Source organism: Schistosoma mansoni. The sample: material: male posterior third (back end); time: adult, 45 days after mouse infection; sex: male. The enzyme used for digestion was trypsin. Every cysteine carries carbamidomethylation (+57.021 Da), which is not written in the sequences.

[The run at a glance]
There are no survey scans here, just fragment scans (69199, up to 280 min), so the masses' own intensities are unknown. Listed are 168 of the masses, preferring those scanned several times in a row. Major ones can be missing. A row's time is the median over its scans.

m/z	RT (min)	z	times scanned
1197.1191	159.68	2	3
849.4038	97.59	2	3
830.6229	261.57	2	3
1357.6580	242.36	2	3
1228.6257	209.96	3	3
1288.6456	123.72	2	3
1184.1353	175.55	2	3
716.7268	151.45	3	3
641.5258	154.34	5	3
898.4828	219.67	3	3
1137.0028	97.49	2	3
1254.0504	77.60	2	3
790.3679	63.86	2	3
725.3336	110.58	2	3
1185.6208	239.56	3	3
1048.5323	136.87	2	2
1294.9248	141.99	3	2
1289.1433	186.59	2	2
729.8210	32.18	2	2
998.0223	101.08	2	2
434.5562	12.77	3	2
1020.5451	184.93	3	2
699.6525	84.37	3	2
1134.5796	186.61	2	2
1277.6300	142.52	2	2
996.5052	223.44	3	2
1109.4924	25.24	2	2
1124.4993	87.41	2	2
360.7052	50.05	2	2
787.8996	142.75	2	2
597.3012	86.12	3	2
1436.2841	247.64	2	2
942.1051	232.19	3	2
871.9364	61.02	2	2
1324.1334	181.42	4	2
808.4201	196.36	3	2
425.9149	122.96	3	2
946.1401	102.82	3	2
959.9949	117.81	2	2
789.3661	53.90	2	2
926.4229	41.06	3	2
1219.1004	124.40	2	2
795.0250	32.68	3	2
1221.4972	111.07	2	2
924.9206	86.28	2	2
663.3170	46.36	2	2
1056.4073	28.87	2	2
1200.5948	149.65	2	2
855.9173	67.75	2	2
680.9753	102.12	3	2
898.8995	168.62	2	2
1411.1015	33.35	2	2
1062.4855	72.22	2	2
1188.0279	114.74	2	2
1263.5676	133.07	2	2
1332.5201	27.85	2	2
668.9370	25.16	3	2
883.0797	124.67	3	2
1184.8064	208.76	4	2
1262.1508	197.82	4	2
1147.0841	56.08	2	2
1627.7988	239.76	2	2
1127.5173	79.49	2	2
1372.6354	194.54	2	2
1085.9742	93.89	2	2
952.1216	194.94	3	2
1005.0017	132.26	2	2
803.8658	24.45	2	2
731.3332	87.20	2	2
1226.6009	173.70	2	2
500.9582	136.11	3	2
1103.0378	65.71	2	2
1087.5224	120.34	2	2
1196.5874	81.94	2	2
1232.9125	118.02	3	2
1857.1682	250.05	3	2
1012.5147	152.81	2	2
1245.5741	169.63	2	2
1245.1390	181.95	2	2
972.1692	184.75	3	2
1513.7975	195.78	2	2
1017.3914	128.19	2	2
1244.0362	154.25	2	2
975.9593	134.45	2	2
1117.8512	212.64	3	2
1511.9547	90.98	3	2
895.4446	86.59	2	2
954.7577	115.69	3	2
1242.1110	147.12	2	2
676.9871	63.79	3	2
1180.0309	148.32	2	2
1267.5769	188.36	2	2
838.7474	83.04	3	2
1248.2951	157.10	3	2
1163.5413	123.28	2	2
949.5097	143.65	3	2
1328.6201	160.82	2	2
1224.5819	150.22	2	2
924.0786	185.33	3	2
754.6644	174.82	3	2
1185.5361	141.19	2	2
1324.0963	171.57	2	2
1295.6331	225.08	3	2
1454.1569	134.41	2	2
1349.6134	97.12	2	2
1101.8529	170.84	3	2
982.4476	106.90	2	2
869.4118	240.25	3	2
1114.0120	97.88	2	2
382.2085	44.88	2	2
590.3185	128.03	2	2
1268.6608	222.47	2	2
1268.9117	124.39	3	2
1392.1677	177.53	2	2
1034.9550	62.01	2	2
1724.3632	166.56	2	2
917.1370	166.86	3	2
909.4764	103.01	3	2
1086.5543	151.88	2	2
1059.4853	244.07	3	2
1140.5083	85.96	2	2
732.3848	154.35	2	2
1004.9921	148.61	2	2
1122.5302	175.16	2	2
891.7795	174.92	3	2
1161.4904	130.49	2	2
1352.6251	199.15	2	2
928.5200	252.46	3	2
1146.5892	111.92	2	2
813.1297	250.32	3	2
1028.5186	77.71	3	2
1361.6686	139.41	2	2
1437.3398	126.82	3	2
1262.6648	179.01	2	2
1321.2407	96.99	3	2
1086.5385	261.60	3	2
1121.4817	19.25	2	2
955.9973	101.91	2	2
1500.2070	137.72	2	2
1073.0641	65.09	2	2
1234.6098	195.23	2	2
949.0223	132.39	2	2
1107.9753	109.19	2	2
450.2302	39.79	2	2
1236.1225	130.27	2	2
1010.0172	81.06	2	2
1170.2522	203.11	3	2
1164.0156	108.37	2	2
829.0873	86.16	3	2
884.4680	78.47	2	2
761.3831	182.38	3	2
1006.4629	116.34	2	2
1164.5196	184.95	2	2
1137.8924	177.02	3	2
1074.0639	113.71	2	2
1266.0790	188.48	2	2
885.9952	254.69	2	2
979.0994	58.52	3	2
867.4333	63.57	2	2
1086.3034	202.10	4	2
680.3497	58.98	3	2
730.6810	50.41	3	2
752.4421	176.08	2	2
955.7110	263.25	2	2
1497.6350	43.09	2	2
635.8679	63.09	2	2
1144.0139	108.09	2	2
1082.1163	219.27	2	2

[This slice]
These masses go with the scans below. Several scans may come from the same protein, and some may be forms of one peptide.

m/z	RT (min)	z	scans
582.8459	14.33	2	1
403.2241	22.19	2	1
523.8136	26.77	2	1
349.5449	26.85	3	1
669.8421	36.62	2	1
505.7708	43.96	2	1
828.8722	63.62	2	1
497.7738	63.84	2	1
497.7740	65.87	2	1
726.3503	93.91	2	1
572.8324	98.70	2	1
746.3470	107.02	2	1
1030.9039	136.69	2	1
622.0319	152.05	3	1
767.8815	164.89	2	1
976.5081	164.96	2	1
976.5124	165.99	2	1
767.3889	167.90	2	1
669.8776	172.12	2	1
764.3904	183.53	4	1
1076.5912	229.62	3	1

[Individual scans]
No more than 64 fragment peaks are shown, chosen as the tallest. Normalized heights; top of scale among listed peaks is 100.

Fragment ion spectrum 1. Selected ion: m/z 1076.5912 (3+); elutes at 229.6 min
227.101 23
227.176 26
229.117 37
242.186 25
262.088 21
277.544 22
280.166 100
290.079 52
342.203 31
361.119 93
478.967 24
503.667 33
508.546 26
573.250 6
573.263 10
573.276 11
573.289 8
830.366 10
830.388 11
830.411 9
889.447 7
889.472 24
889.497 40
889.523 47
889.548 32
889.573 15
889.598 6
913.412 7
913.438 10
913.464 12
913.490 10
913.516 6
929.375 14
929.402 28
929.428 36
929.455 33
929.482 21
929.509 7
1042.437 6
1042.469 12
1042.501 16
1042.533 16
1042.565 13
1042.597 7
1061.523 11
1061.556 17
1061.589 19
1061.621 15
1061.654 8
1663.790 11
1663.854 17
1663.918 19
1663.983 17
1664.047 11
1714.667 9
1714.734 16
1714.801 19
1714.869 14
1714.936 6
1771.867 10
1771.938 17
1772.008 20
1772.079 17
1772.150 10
Match: none found

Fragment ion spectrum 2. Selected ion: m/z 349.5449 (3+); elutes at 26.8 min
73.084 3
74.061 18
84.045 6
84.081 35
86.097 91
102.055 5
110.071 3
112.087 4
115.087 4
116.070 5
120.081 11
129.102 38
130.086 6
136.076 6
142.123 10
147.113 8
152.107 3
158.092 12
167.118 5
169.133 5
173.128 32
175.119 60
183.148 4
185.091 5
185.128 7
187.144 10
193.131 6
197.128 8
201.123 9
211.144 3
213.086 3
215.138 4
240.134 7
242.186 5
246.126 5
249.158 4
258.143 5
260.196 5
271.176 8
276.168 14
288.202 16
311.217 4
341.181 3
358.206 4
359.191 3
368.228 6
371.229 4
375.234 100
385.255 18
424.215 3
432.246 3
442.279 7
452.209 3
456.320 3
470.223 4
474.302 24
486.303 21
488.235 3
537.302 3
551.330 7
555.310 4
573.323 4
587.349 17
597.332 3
Match: LKETTVSLR 95%
Source protein: Serpin, putative (G4LYU6)
Peak labels:
175.119  y1
288.202  y2
375.234  y3
474.302  y4
242.186  b2
371.229  b3
573.323  b5
158.092  y1-NH3
271.176  y2-NH3
358.206  y3-NH3
555.310  b5-H2O
173.128  internal-TV-CO
201.123  internal-TV
240.134  internal-KE-H2O
258.143  internal-KE
341.181  internal-KET-H2O
359.191  internal-KET
74.061  immonium T
84.045  immonium E-H2O
84.081  immonium K-NH3
86.097  immonium L/I
102.055  immonium E
112.087  immonium R-NH3

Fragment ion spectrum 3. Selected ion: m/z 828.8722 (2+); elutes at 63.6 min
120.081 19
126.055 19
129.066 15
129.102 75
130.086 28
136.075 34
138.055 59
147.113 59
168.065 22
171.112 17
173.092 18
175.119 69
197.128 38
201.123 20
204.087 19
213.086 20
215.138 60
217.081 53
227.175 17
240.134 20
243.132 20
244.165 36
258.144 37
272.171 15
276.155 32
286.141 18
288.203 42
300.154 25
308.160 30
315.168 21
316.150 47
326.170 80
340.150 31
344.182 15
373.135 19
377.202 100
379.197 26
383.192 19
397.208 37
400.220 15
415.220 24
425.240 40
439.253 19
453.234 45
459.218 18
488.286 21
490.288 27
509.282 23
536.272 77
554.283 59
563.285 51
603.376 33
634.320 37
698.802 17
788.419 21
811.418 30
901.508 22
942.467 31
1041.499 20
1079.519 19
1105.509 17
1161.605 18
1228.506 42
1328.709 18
Match: TDVIPTDNECTTYK 90%
Source protein: Putative macroglobulin/complement (A0A3Q0KJ08)
Peak labels:
147.113  y1
1228.506  y10
217.081  b2
316.150  b3
129.102  y1-H2O
130.086  y1-NH3
136.075  immonium Y

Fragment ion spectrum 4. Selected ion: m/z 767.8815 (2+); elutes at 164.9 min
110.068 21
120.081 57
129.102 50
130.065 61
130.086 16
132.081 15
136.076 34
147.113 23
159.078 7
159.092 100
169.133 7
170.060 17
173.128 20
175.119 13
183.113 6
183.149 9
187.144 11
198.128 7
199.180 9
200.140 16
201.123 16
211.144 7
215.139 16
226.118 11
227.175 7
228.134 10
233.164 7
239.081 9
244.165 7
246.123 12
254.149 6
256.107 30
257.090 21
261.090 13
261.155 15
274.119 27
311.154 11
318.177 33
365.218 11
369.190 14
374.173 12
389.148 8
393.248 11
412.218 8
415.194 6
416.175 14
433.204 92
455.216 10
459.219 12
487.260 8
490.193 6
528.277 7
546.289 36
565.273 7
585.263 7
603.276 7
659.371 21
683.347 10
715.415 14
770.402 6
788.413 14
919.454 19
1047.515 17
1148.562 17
Match: WSLTGAMELLN[Deamidated]GNK 99%
Source protein: Serpin, putative (G4LYU6)
Peak labels:
147.113  y1
261.155  y2
318.177  y3
433.204  y4
546.289  y5
659.371  y6
788.413  y7
919.454  y8
1047.515  y10
1148.562  y11
274.119  b2
129.102  y1-H2O
130.086  y1-NH3
415.194  y4-H2O
416.175  y4-NH3
770.402  y7-H2O
256.107  b2-H2O
369.190  b3-H2O
246.123  a2
159.078  internal-TG
173.128  internal-SL-CO
183.113  internal-SL-H2O
187.144  internal-LT-CO
199.180  internal-LL-CO
201.123  internal-SL
215.139  internal-LT
227.175  internal-LL
261.090  internal-ME
374.173  internal-MEL
389.148  internal-GAME
487.260  internal-MELL
159.092  immonium W

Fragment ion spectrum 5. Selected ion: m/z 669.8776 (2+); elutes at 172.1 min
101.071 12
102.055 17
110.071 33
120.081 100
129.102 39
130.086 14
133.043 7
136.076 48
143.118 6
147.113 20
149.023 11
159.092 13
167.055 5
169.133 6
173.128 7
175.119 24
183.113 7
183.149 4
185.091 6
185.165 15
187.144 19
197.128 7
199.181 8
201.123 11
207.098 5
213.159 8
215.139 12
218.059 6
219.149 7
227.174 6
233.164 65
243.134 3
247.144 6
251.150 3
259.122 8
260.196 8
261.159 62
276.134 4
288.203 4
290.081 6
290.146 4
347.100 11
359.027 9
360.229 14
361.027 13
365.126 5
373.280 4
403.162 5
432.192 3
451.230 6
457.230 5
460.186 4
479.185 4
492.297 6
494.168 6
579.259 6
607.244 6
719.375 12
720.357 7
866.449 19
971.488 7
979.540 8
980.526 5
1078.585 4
Match: IFVLFGCEILK 99%
Source protein: Transaldolase (G4LZK0)
Peak labels:
147.113  y1
260.196  y2
373.280  y3
719.375  y6
866.449  y7
979.540  y8
1078.585  y9
261.159  b2
360.229  b3
129.102  y1-H2O
130.086  y1-NH3
233.164  a2
347.100  internal-GCE
365.126  internal-FGC
403.162  internal-CEI
460.186  internal-GCEI
494.168  internal-FGCE
102.055  immonium E
120.081  immonium F
133.043  immonium C(cam)

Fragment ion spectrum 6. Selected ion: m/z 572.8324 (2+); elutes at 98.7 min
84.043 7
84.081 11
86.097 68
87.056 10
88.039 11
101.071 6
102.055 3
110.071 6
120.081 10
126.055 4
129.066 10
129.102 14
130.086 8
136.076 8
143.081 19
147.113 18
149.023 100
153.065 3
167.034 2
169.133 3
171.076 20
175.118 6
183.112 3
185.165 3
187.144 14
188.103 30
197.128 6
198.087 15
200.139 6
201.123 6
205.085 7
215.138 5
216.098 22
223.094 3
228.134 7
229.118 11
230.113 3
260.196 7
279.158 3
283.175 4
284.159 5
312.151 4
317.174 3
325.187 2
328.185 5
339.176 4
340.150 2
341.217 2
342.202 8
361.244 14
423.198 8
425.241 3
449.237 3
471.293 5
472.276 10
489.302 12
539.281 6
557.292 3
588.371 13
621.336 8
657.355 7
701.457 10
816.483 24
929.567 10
Match: NTLDLVQTLK 99%
Source protein: Serpin, putative (G4LYU6)
Peak labels:
147.113  y1
260.196  y2
361.244  y3
489.302  y4
588.371  y5
701.457  y6
816.483  y7
929.567  y8
216.098  b2
557.292  b5
129.102  y1-H2O
130.086  y1-NH3
471.293  y4-H2O
472.276  y4-NH3
198.087  b2-H2O
539.281  b5-H2O
87.056  a1
188.103  a2
187.144  internal-TL-CO
197.128  internal-TL-H2O
200.139  internal-VQ-CO
201.123  internal-LD-CO
215.138  internal-TL
228.134  internal-VQ
229.118  internal-LD
230.113  internal-QT
328.185  internal-DLV
341.217  internal-LVQ
342.202  internal-LDL
84.043  immonium Q-NH3
84.081  immonium K-NH3
86.097  immonium L/I
88.039  immonium D
101.071  immonium Q

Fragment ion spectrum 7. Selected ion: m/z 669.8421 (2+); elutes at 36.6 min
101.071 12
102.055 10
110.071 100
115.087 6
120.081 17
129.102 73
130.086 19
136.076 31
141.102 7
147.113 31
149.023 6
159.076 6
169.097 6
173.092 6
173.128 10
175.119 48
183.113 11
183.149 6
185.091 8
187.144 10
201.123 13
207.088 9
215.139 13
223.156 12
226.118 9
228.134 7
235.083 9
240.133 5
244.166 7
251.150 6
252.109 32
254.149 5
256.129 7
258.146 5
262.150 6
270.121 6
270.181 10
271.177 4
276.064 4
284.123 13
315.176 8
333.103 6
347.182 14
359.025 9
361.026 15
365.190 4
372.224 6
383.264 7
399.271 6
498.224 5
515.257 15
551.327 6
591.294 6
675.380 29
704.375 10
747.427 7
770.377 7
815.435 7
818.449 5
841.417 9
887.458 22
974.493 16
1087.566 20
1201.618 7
Match: HNLSPDGTLTAGR 99%
Source protein: Citrate transport protein (A0A5K4EQY2)
Peak labels:
175.119  y1
675.380  y7
887.458  y9
974.493  y10
1087.566  y11
1201.618  y12
252.109  b2
365.190  b3
235.083  b2-NH3
347.182  b3-H2O
110.071  immonium H

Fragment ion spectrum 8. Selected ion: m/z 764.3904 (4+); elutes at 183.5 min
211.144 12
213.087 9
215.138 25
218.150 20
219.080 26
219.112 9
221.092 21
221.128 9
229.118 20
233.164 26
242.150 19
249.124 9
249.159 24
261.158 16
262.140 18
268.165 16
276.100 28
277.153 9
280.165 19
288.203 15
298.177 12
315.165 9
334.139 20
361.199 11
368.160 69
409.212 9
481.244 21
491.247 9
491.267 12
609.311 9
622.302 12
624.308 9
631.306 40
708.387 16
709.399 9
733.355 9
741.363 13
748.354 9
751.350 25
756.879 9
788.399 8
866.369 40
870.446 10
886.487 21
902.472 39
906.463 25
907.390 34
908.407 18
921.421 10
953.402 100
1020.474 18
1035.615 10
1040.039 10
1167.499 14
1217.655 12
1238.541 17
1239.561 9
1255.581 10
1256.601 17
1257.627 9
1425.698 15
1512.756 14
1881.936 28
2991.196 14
Match: SMGIVDLFNPVAANLSGITHDHQLYVDK 90%
Source protein: Serpin, putative (G4LYU6)
Peak labels:
262.140  y2
902.472  y7
1425.698  y12
1512.756  y13
756.879  y13²⁺
870.446  y15²⁺
1881.936  y17
219.080  b2
276.100  b3
748.354  y13-NH3²⁺
1257.627  b24-NH3²⁺

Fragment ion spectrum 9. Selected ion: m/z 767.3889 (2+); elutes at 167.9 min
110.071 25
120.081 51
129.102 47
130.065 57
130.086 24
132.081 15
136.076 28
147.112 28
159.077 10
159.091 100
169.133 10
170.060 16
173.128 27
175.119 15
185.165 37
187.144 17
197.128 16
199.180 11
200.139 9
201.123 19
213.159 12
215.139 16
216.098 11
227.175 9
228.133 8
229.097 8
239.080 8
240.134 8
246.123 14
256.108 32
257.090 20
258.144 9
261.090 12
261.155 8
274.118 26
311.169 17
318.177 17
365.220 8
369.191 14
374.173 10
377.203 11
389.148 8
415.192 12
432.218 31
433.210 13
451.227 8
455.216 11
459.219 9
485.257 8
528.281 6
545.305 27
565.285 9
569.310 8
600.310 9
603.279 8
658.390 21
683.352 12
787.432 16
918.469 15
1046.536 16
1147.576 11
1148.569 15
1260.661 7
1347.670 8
Relative to scan 4, this peptide measures about 0.99 Da lighter. Recurring here: that scan's b2, y1, y2 and y3. Shifted by that mass: scan 4's y4 to 432.218, y5 to 545.305, y6 to 658.390, y7 to 787.432, y8 to 918.469.
Match: WSLTGAMELLNGNK 99%
Source protein: Serpin, putative (G4LYU6)
Peak labels:
147.112  y1
261.155  y2
318.177  y3
432.218  y4
545.305  y5
658.390  y6
787.432  y7
918.469  y8
1046.536  y10
1147.576  y11
1260.661  y12
274.118  b2
129.102  y1-H2O
130.086  y1-NH3
415.192  y4-NH3
528.281  y5-NH3
451.227  y8-NH3²⁺
565.285  y11-H2O²⁺
256.108  b2-H2O
369.191  b3-H2O
246.123  a2
374.173  internal-MEL
389.148  internal-GAME
159.091  immonium W
1148.569  y11+i

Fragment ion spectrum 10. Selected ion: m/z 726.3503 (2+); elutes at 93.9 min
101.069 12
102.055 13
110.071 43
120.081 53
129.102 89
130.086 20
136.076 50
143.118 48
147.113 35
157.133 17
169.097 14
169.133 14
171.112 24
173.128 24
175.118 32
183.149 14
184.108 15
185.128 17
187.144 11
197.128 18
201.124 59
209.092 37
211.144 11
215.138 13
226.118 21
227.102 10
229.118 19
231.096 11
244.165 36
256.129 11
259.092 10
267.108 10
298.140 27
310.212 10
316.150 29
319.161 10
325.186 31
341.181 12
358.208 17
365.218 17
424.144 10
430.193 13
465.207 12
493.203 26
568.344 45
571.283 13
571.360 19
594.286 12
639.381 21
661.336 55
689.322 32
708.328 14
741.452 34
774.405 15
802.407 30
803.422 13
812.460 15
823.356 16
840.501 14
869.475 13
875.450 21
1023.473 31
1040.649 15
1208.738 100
Match: ISDISLDNFQGDK 99%
Source protein: Putative macroglobulin/complement (A0A3Q0KJ08)
Peak labels:
147.113  y1
319.161  y3
594.286  y5
708.328  y6
823.356  y7
1023.473  y9
201.124  b2
316.150  b3
129.102  y1-H2O
130.086  y1-NH3
430.193  y4-NH3
298.140  b3-H2O
173.128  a2
101.069  immonium Q
120.081  immonium F

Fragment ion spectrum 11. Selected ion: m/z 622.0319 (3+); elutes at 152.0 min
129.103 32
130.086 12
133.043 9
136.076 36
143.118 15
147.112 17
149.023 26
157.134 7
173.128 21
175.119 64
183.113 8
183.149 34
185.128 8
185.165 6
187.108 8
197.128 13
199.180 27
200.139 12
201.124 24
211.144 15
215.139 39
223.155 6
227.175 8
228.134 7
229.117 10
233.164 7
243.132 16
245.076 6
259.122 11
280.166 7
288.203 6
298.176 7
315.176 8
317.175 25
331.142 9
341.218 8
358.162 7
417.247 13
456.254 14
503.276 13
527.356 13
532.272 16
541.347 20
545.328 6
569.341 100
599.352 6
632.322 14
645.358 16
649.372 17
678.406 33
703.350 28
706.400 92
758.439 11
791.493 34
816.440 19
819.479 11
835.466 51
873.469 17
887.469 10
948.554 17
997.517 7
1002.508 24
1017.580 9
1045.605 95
Match: RGEILHIPISVFVLDR 99%
Source protein: Putative macroglobulin/complement (A0A3Q0KJ08)
Peak labels:
175.119  y1
649.372  y5
835.466  y7
948.554  y8
1045.605  y9
456.254  b4
569.341  b5
706.400  b6
819.479  b7
599.352  b11-H2O²⁺
315.176  a3
541.347  a5
678.406  a6
791.493  a7
280.166  internal-PIS-H2O
298.176  internal-PIS

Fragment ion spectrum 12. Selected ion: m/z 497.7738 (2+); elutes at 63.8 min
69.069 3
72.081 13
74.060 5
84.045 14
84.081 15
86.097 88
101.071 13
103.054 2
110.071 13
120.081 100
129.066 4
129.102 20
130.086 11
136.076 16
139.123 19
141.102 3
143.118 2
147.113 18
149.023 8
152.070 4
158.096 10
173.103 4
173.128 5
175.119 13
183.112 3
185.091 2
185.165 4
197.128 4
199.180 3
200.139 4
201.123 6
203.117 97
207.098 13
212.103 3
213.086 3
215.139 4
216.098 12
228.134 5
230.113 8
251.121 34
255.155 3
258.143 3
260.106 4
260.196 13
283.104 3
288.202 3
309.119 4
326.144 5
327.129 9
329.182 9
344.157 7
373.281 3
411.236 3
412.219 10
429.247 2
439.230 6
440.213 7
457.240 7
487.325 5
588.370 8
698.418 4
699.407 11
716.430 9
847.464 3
Match: FMQTNILK 99%
Source protein: Serpin, putative (G4LYU6)
Peak labels:
147.113  y1
260.196  y2
373.281  y3
487.325  y4
588.370  y5
716.430  y6
847.464  y7
129.102  y1-H2O
130.086  y1-NH3
698.418  y6-H2O
699.407  y6-NH3
251.121  a2
200.139  internal-NI-CO
212.103  internal-QT-H2O
216.098  internal-TN
228.134  internal-NI
230.113  internal-QT
260.106  internal-MQ
326.144  internal-QTN-H2O
329.182  internal-TNI
344.157  internal-QTN
457.240  internal-QTNI
74.060  immonium T
84.045  immonium Q-NH3
84.081  immonium K-NH3
86.097  immonium L/I
101.071  immonium Q
120.081  immonium F

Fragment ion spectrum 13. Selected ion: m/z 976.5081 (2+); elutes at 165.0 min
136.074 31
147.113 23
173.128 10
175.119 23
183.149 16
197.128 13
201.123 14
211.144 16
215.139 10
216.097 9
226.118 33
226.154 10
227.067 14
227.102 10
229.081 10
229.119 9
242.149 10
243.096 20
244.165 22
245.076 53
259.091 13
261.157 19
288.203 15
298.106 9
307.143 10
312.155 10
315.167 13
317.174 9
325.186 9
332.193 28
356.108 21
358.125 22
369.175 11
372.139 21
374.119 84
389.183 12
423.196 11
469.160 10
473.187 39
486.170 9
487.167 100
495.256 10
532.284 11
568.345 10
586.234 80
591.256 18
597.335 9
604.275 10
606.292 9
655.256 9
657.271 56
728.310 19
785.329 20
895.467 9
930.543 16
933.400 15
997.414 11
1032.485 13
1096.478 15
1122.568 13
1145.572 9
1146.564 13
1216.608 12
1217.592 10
Match: LPQYSQLLDSAIQYANK 99%
Source protein: Transaldolase (G4LZK0)
Peak labels:
147.113  y1
261.157  y2
332.193  y3
495.256  y4
1122.568  y10
211.144  b2
1145.572  b10
1216.608  b11
315.167  y3-NH3
606.292  y5-NH3
183.149  a2
136.074  immonium Y

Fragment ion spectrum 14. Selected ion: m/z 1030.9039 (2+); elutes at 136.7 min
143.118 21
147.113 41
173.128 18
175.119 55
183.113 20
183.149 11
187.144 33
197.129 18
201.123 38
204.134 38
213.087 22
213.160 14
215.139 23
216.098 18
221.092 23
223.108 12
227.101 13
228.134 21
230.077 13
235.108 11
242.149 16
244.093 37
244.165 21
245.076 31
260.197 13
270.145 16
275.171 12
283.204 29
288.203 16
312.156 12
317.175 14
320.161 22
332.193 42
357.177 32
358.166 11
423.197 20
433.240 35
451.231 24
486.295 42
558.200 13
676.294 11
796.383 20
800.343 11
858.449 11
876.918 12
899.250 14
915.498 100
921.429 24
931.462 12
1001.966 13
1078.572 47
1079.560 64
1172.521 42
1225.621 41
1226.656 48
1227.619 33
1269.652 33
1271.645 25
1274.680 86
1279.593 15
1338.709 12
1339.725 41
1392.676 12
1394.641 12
Match: not identified

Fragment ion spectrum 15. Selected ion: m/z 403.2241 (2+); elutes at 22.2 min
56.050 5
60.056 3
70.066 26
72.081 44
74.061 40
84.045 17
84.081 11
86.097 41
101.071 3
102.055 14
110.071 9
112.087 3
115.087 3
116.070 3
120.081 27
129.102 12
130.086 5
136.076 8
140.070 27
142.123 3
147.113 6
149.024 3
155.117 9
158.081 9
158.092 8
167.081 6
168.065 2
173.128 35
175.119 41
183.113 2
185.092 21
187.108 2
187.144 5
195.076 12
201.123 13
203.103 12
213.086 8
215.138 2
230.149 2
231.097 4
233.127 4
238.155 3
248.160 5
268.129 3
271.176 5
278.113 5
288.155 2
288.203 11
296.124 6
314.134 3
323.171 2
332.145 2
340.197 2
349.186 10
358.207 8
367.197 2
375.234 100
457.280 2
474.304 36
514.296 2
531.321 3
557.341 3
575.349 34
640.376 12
Relative to scan 2, the neutral mass is about 241.18 Da lighter. The peaks in common include that scan's y1, y2, y3 and y4. Shifted by that mass: scan 2's b5 to 332.145 (b3 here).
Match: ETTVSLR 99%
Source protein: Serpin, putative (G4LYU6)
Peak labels:
175.119  y1
288.203  y2
375.234  y3
474.304  y4
575.349  y5
231.097  b2
332.145  b3
158.092  y1-NH3
271.176  y2-NH3
358.207  y3-NH3
457.280  y4-NH3
557.341  y5-H2O
213.086  b2-H2O
314.134  b3-H2O
102.055  a1
203.103  a2
173.128  internal-TV-CO
183.113  internal-TV-H2O
187.108  internal-VS
201.123  internal-TV
288.155  internal-TVS
72.081  immonium V
74.061  immonium T
84.045  immonium E-H2O
86.097  immonium L/I
112.087  immonium R-NH3

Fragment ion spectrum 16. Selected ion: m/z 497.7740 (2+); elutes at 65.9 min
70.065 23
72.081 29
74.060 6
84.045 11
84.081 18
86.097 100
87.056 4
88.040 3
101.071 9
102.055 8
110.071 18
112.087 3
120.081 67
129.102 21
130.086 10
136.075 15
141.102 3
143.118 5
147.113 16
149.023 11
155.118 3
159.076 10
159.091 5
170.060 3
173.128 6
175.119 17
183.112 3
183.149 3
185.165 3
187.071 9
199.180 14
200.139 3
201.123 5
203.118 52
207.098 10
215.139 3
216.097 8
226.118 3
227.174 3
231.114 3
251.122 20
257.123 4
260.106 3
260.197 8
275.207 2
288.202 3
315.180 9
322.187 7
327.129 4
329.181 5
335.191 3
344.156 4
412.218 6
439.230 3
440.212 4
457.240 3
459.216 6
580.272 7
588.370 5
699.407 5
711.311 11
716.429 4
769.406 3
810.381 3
The same precursor as scan 12, but 2 min later. The peaks in common include scan 12's y1, y2, y5 and y6.
Match: FMQTNILK 99%
Source protein: Serpin, putative (G4LYU6)
Peak labels:
147.113  y1
260.197  y2
588.370  y5
716.429  y6
129.102  y1-H2O
130.086  y1-NH3
699.407  y6-NH3
251.122  a2
329.181  internal-TNI
344.156  internal-QTN
457.240  internal-QTNI
74.060  immonium T
84.045  immonium Q-NH3
84.081  immonium K-NH3
86.097  immonium L/I
87.056  immonium N
101.071  immonium Q
120.081  immonium F

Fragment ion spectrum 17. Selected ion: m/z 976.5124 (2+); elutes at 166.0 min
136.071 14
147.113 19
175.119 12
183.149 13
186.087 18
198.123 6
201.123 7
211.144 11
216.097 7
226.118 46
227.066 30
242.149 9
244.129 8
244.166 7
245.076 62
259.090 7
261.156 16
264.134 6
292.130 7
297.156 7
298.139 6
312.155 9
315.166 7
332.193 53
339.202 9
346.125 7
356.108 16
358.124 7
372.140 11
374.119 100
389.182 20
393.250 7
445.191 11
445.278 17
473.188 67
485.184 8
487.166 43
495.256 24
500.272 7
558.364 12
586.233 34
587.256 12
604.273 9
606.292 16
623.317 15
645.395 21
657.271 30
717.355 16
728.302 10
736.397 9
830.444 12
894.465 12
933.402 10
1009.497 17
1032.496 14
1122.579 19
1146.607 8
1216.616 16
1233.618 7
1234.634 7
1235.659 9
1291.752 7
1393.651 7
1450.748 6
Same precursor as scan 13. The peaks in common include scan 13's b2, b11, y1, y2, y3, y4 and y10.
Match: LPQYSQLLDSAIQYANK 99%
Source protein: Transaldolase (G4LZK0)
Peak labels:
147.113  y1
261.156  y2
332.193  y3
495.256  y4
623.317  y5
736.397  y6
894.465  y8
1009.497  y9
1122.579  y10
1235.659  y11
1450.748  y13
211.144  b2
339.202  b3
717.355  b6
830.444  b7
1216.616  b11
244.129  y2-NH3
315.166  y3-NH3
606.292  y5-NH3
183.149  a2
389.182  internal-PQY
604.273  internal-PQYSQ

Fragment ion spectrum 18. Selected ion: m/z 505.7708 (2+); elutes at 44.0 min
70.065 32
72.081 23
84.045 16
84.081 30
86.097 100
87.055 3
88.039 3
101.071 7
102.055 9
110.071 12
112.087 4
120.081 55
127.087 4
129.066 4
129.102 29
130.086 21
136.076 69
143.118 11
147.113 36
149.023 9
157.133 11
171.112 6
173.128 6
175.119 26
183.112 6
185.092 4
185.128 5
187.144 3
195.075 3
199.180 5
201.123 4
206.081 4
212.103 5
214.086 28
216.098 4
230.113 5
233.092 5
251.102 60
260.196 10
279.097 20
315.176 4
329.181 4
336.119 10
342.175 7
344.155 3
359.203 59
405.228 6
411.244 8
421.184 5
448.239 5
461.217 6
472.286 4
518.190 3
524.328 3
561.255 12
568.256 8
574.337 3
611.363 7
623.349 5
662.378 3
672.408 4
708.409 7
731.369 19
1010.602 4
Match: FM[Oxidation]QTNILK 90%
Source protein: Serpin, putative (G4LYU6)
Peak labels:
147.113  y1
260.196  y2
129.102  y1-H2O
130.086  y1-NH3
329.181  internal-TNI
344.155  internal-QTN
84.045  immonium Q-NH3
84.081  immonium K-NH3
86.097  immonium L/I
87.055  immonium N
101.071  immonium Q
120.081  immonium F

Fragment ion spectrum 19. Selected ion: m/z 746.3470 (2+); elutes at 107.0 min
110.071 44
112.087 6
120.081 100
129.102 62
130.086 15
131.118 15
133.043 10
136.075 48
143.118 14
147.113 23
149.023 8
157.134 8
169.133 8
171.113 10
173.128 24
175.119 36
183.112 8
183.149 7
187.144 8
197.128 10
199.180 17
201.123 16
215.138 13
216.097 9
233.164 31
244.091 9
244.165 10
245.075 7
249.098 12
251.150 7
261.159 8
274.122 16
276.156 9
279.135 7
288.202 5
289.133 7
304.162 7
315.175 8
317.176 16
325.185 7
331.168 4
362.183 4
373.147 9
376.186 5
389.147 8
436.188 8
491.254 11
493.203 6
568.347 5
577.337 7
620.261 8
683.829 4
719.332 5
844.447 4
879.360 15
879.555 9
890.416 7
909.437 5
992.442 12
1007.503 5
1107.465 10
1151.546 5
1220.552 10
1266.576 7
Match: KRHAENMAM[Oxidation]MEK 20% or KRHAENM[Oxidation]AMMEK 15% or KRHAENMAMM[Oxidation]EK 10%
Positional isomers that this scan does not fully resolve.
Source protein: G protein-coupled receptor kinase (A0A3Q0KKL4), if the peptide is right
Peak labels (best match):
147.113  y1
276.156  y2
129.102  y1-H2O
130.086  y1-NH3
110.071  immonium H
112.087  immonium R-NH3

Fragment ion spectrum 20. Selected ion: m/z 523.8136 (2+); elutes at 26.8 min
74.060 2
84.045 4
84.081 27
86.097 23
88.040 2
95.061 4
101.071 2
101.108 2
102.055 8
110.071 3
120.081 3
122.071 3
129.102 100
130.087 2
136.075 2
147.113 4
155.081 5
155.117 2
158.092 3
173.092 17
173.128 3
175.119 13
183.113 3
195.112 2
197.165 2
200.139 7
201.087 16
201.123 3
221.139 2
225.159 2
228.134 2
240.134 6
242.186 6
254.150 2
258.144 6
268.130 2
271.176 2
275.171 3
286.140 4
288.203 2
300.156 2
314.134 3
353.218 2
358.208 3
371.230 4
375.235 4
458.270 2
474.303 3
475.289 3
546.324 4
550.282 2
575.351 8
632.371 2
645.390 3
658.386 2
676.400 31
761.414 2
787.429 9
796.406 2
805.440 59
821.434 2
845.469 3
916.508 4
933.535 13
Same neutral mass as scan 2, at another charge and at about the same time. Shared peaks include that scan's b2, b3, y1, y2, y3 and y4.
Match: LKETTVSLR 99%
Source protein: Serpin, putative (G4LYU6)
Peak labels:
175.119  y1
288.203  y2
375.235  y3
474.303  y4
575.351  y5
676.400  y6
805.440  y7
933.535  y8
242.186  b2
371.230  b3
158.092  y1-NH3
271.176  y2-NH3
358.208  y3-NH3
658.386  y6-H2O
787.429  y7-H2O
916.508  y8-NH3
458.270  y8-H2O²⁺
225.159  b2-NH3
353.218  b3-H2O
173.128  internal-TV-CO
183.113  internal-TV-H2O
201.123  internal-TV
240.134  internal-KE-H2O
258.144  internal-KE
74.060  immonium T
84.045  immonium E-H2O
84.081  immonium K-NH3
86.097  immonium L/I
101.108  immonium K
102.055  immonium E

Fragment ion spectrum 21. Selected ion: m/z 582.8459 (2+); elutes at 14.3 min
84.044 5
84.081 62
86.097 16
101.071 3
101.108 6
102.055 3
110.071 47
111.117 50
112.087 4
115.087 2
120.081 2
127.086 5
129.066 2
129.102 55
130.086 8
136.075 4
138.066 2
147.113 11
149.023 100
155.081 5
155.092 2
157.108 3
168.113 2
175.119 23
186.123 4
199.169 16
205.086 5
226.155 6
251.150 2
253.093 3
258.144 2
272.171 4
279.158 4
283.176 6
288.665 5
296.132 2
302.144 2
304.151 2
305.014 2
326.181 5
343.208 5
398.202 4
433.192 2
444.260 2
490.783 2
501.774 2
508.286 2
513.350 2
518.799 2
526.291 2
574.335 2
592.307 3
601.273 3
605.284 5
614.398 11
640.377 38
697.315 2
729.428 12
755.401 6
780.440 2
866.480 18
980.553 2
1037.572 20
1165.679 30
Match: KGLHDTIKPR 99%
Source protein: Putative macroglobulin/complement (A0A3Q0KJ08)
Peak labels:
175.119  y1
272.171  y2
513.350  y4
614.398  y5
729.428  y6
866.480  y7
518.799  y9²⁺
186.123  b2
157.108  y1-H2O
168.113  b2-H2O
101.108  a1
574.335  precursor-NH3²⁺
84.081  immonium K-NH3
86.097  immonium L/I
110.071  immonium H
112.087  immonium R-NH3

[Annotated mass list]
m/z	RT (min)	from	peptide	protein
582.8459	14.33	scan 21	KGLHDTIKPR	Putative macroglobulin/complement (A0A3Q0KJ08)
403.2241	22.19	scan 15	ETTVSLR	Serpin, putative (G4LYU6)
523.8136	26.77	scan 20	LKETTVSLR	Serpin, putative (G4LYU6)
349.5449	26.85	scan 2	LKETTVSLR	Serpin, putative (G4LYU6)
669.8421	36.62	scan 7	HNLSPDGTLTAGR	Citrate transport protein (A0A5K4EQY2)
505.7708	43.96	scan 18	FM[Oxidation]QTNILK	Serpin, putative (G4LYU6)
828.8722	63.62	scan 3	TDVIPTDNECTTYK	Putative macroglobulin/complement (A0A3Q0KJ08)
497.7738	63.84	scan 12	FMQTNILK	Serpin, putative (G4LYU6)
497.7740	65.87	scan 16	FMQTNILK	Serpin, putative (G4LYU6)
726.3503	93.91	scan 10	ISDISLDNFQGDK	Putative macroglobulin/complement (A0A3Q0KJ08)
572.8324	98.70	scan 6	NTLDLVQTLK	Serpin, putative (G4LYU6)
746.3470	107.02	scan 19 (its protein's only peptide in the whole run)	KRHAENMAM[Oxidation]MEK (only a guess)	G protein-coupled receptor kinase (A0A3Q0KKL4), if the peptide is right (rests on one peptide)
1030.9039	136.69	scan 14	unassigned	-
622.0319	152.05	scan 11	RGEILHIPISVFVLDR	Putative macroglobulin/complement (A0A3Q0KJ08)
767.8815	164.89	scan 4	WSLTGAMELLN[Deamidated]GNK	Serpin, putative (G4LYU6)
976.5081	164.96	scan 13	LPQYSQLLDSAIQYANK	Transaldolase (G4LZK0)
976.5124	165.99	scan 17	LPQYSQLLDSAIQYANK	Transaldolase (G4LZK0)
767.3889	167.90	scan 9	WSLTGAMELLNGNK	Serpin, putative (G4LYU6)
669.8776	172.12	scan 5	IFVLFGCEILK	Transaldolase (G4LZK0)
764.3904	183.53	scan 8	SMGIVDLFNPVAANLSGITHDHQLYVDK	Serpin, putative (G4LYU6)
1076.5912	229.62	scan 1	unassigned	-

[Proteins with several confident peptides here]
- Scans 2, 4, 6, 8, 9, 12, 15, 16, 18 and 20: 6 peptides of Serpin, putative (G4LYU6). These scans cover residues 264-277, 286-294 and 302-347 of its 406 residues.
- Scans 3, 10, 11 and 21: 4 peptides of Putative macroglobulin/complement (A0A3Q0KJ08). These scans cover residues 149-162, 945-957, 1049-1058 and 1156-1171 of its 2124 residues.
- Scans 5, 13 and 17: 2 peptides of Transaldolase (G4LZK0). These scans cover residues 45-61 and 77-87 of its 331 residues.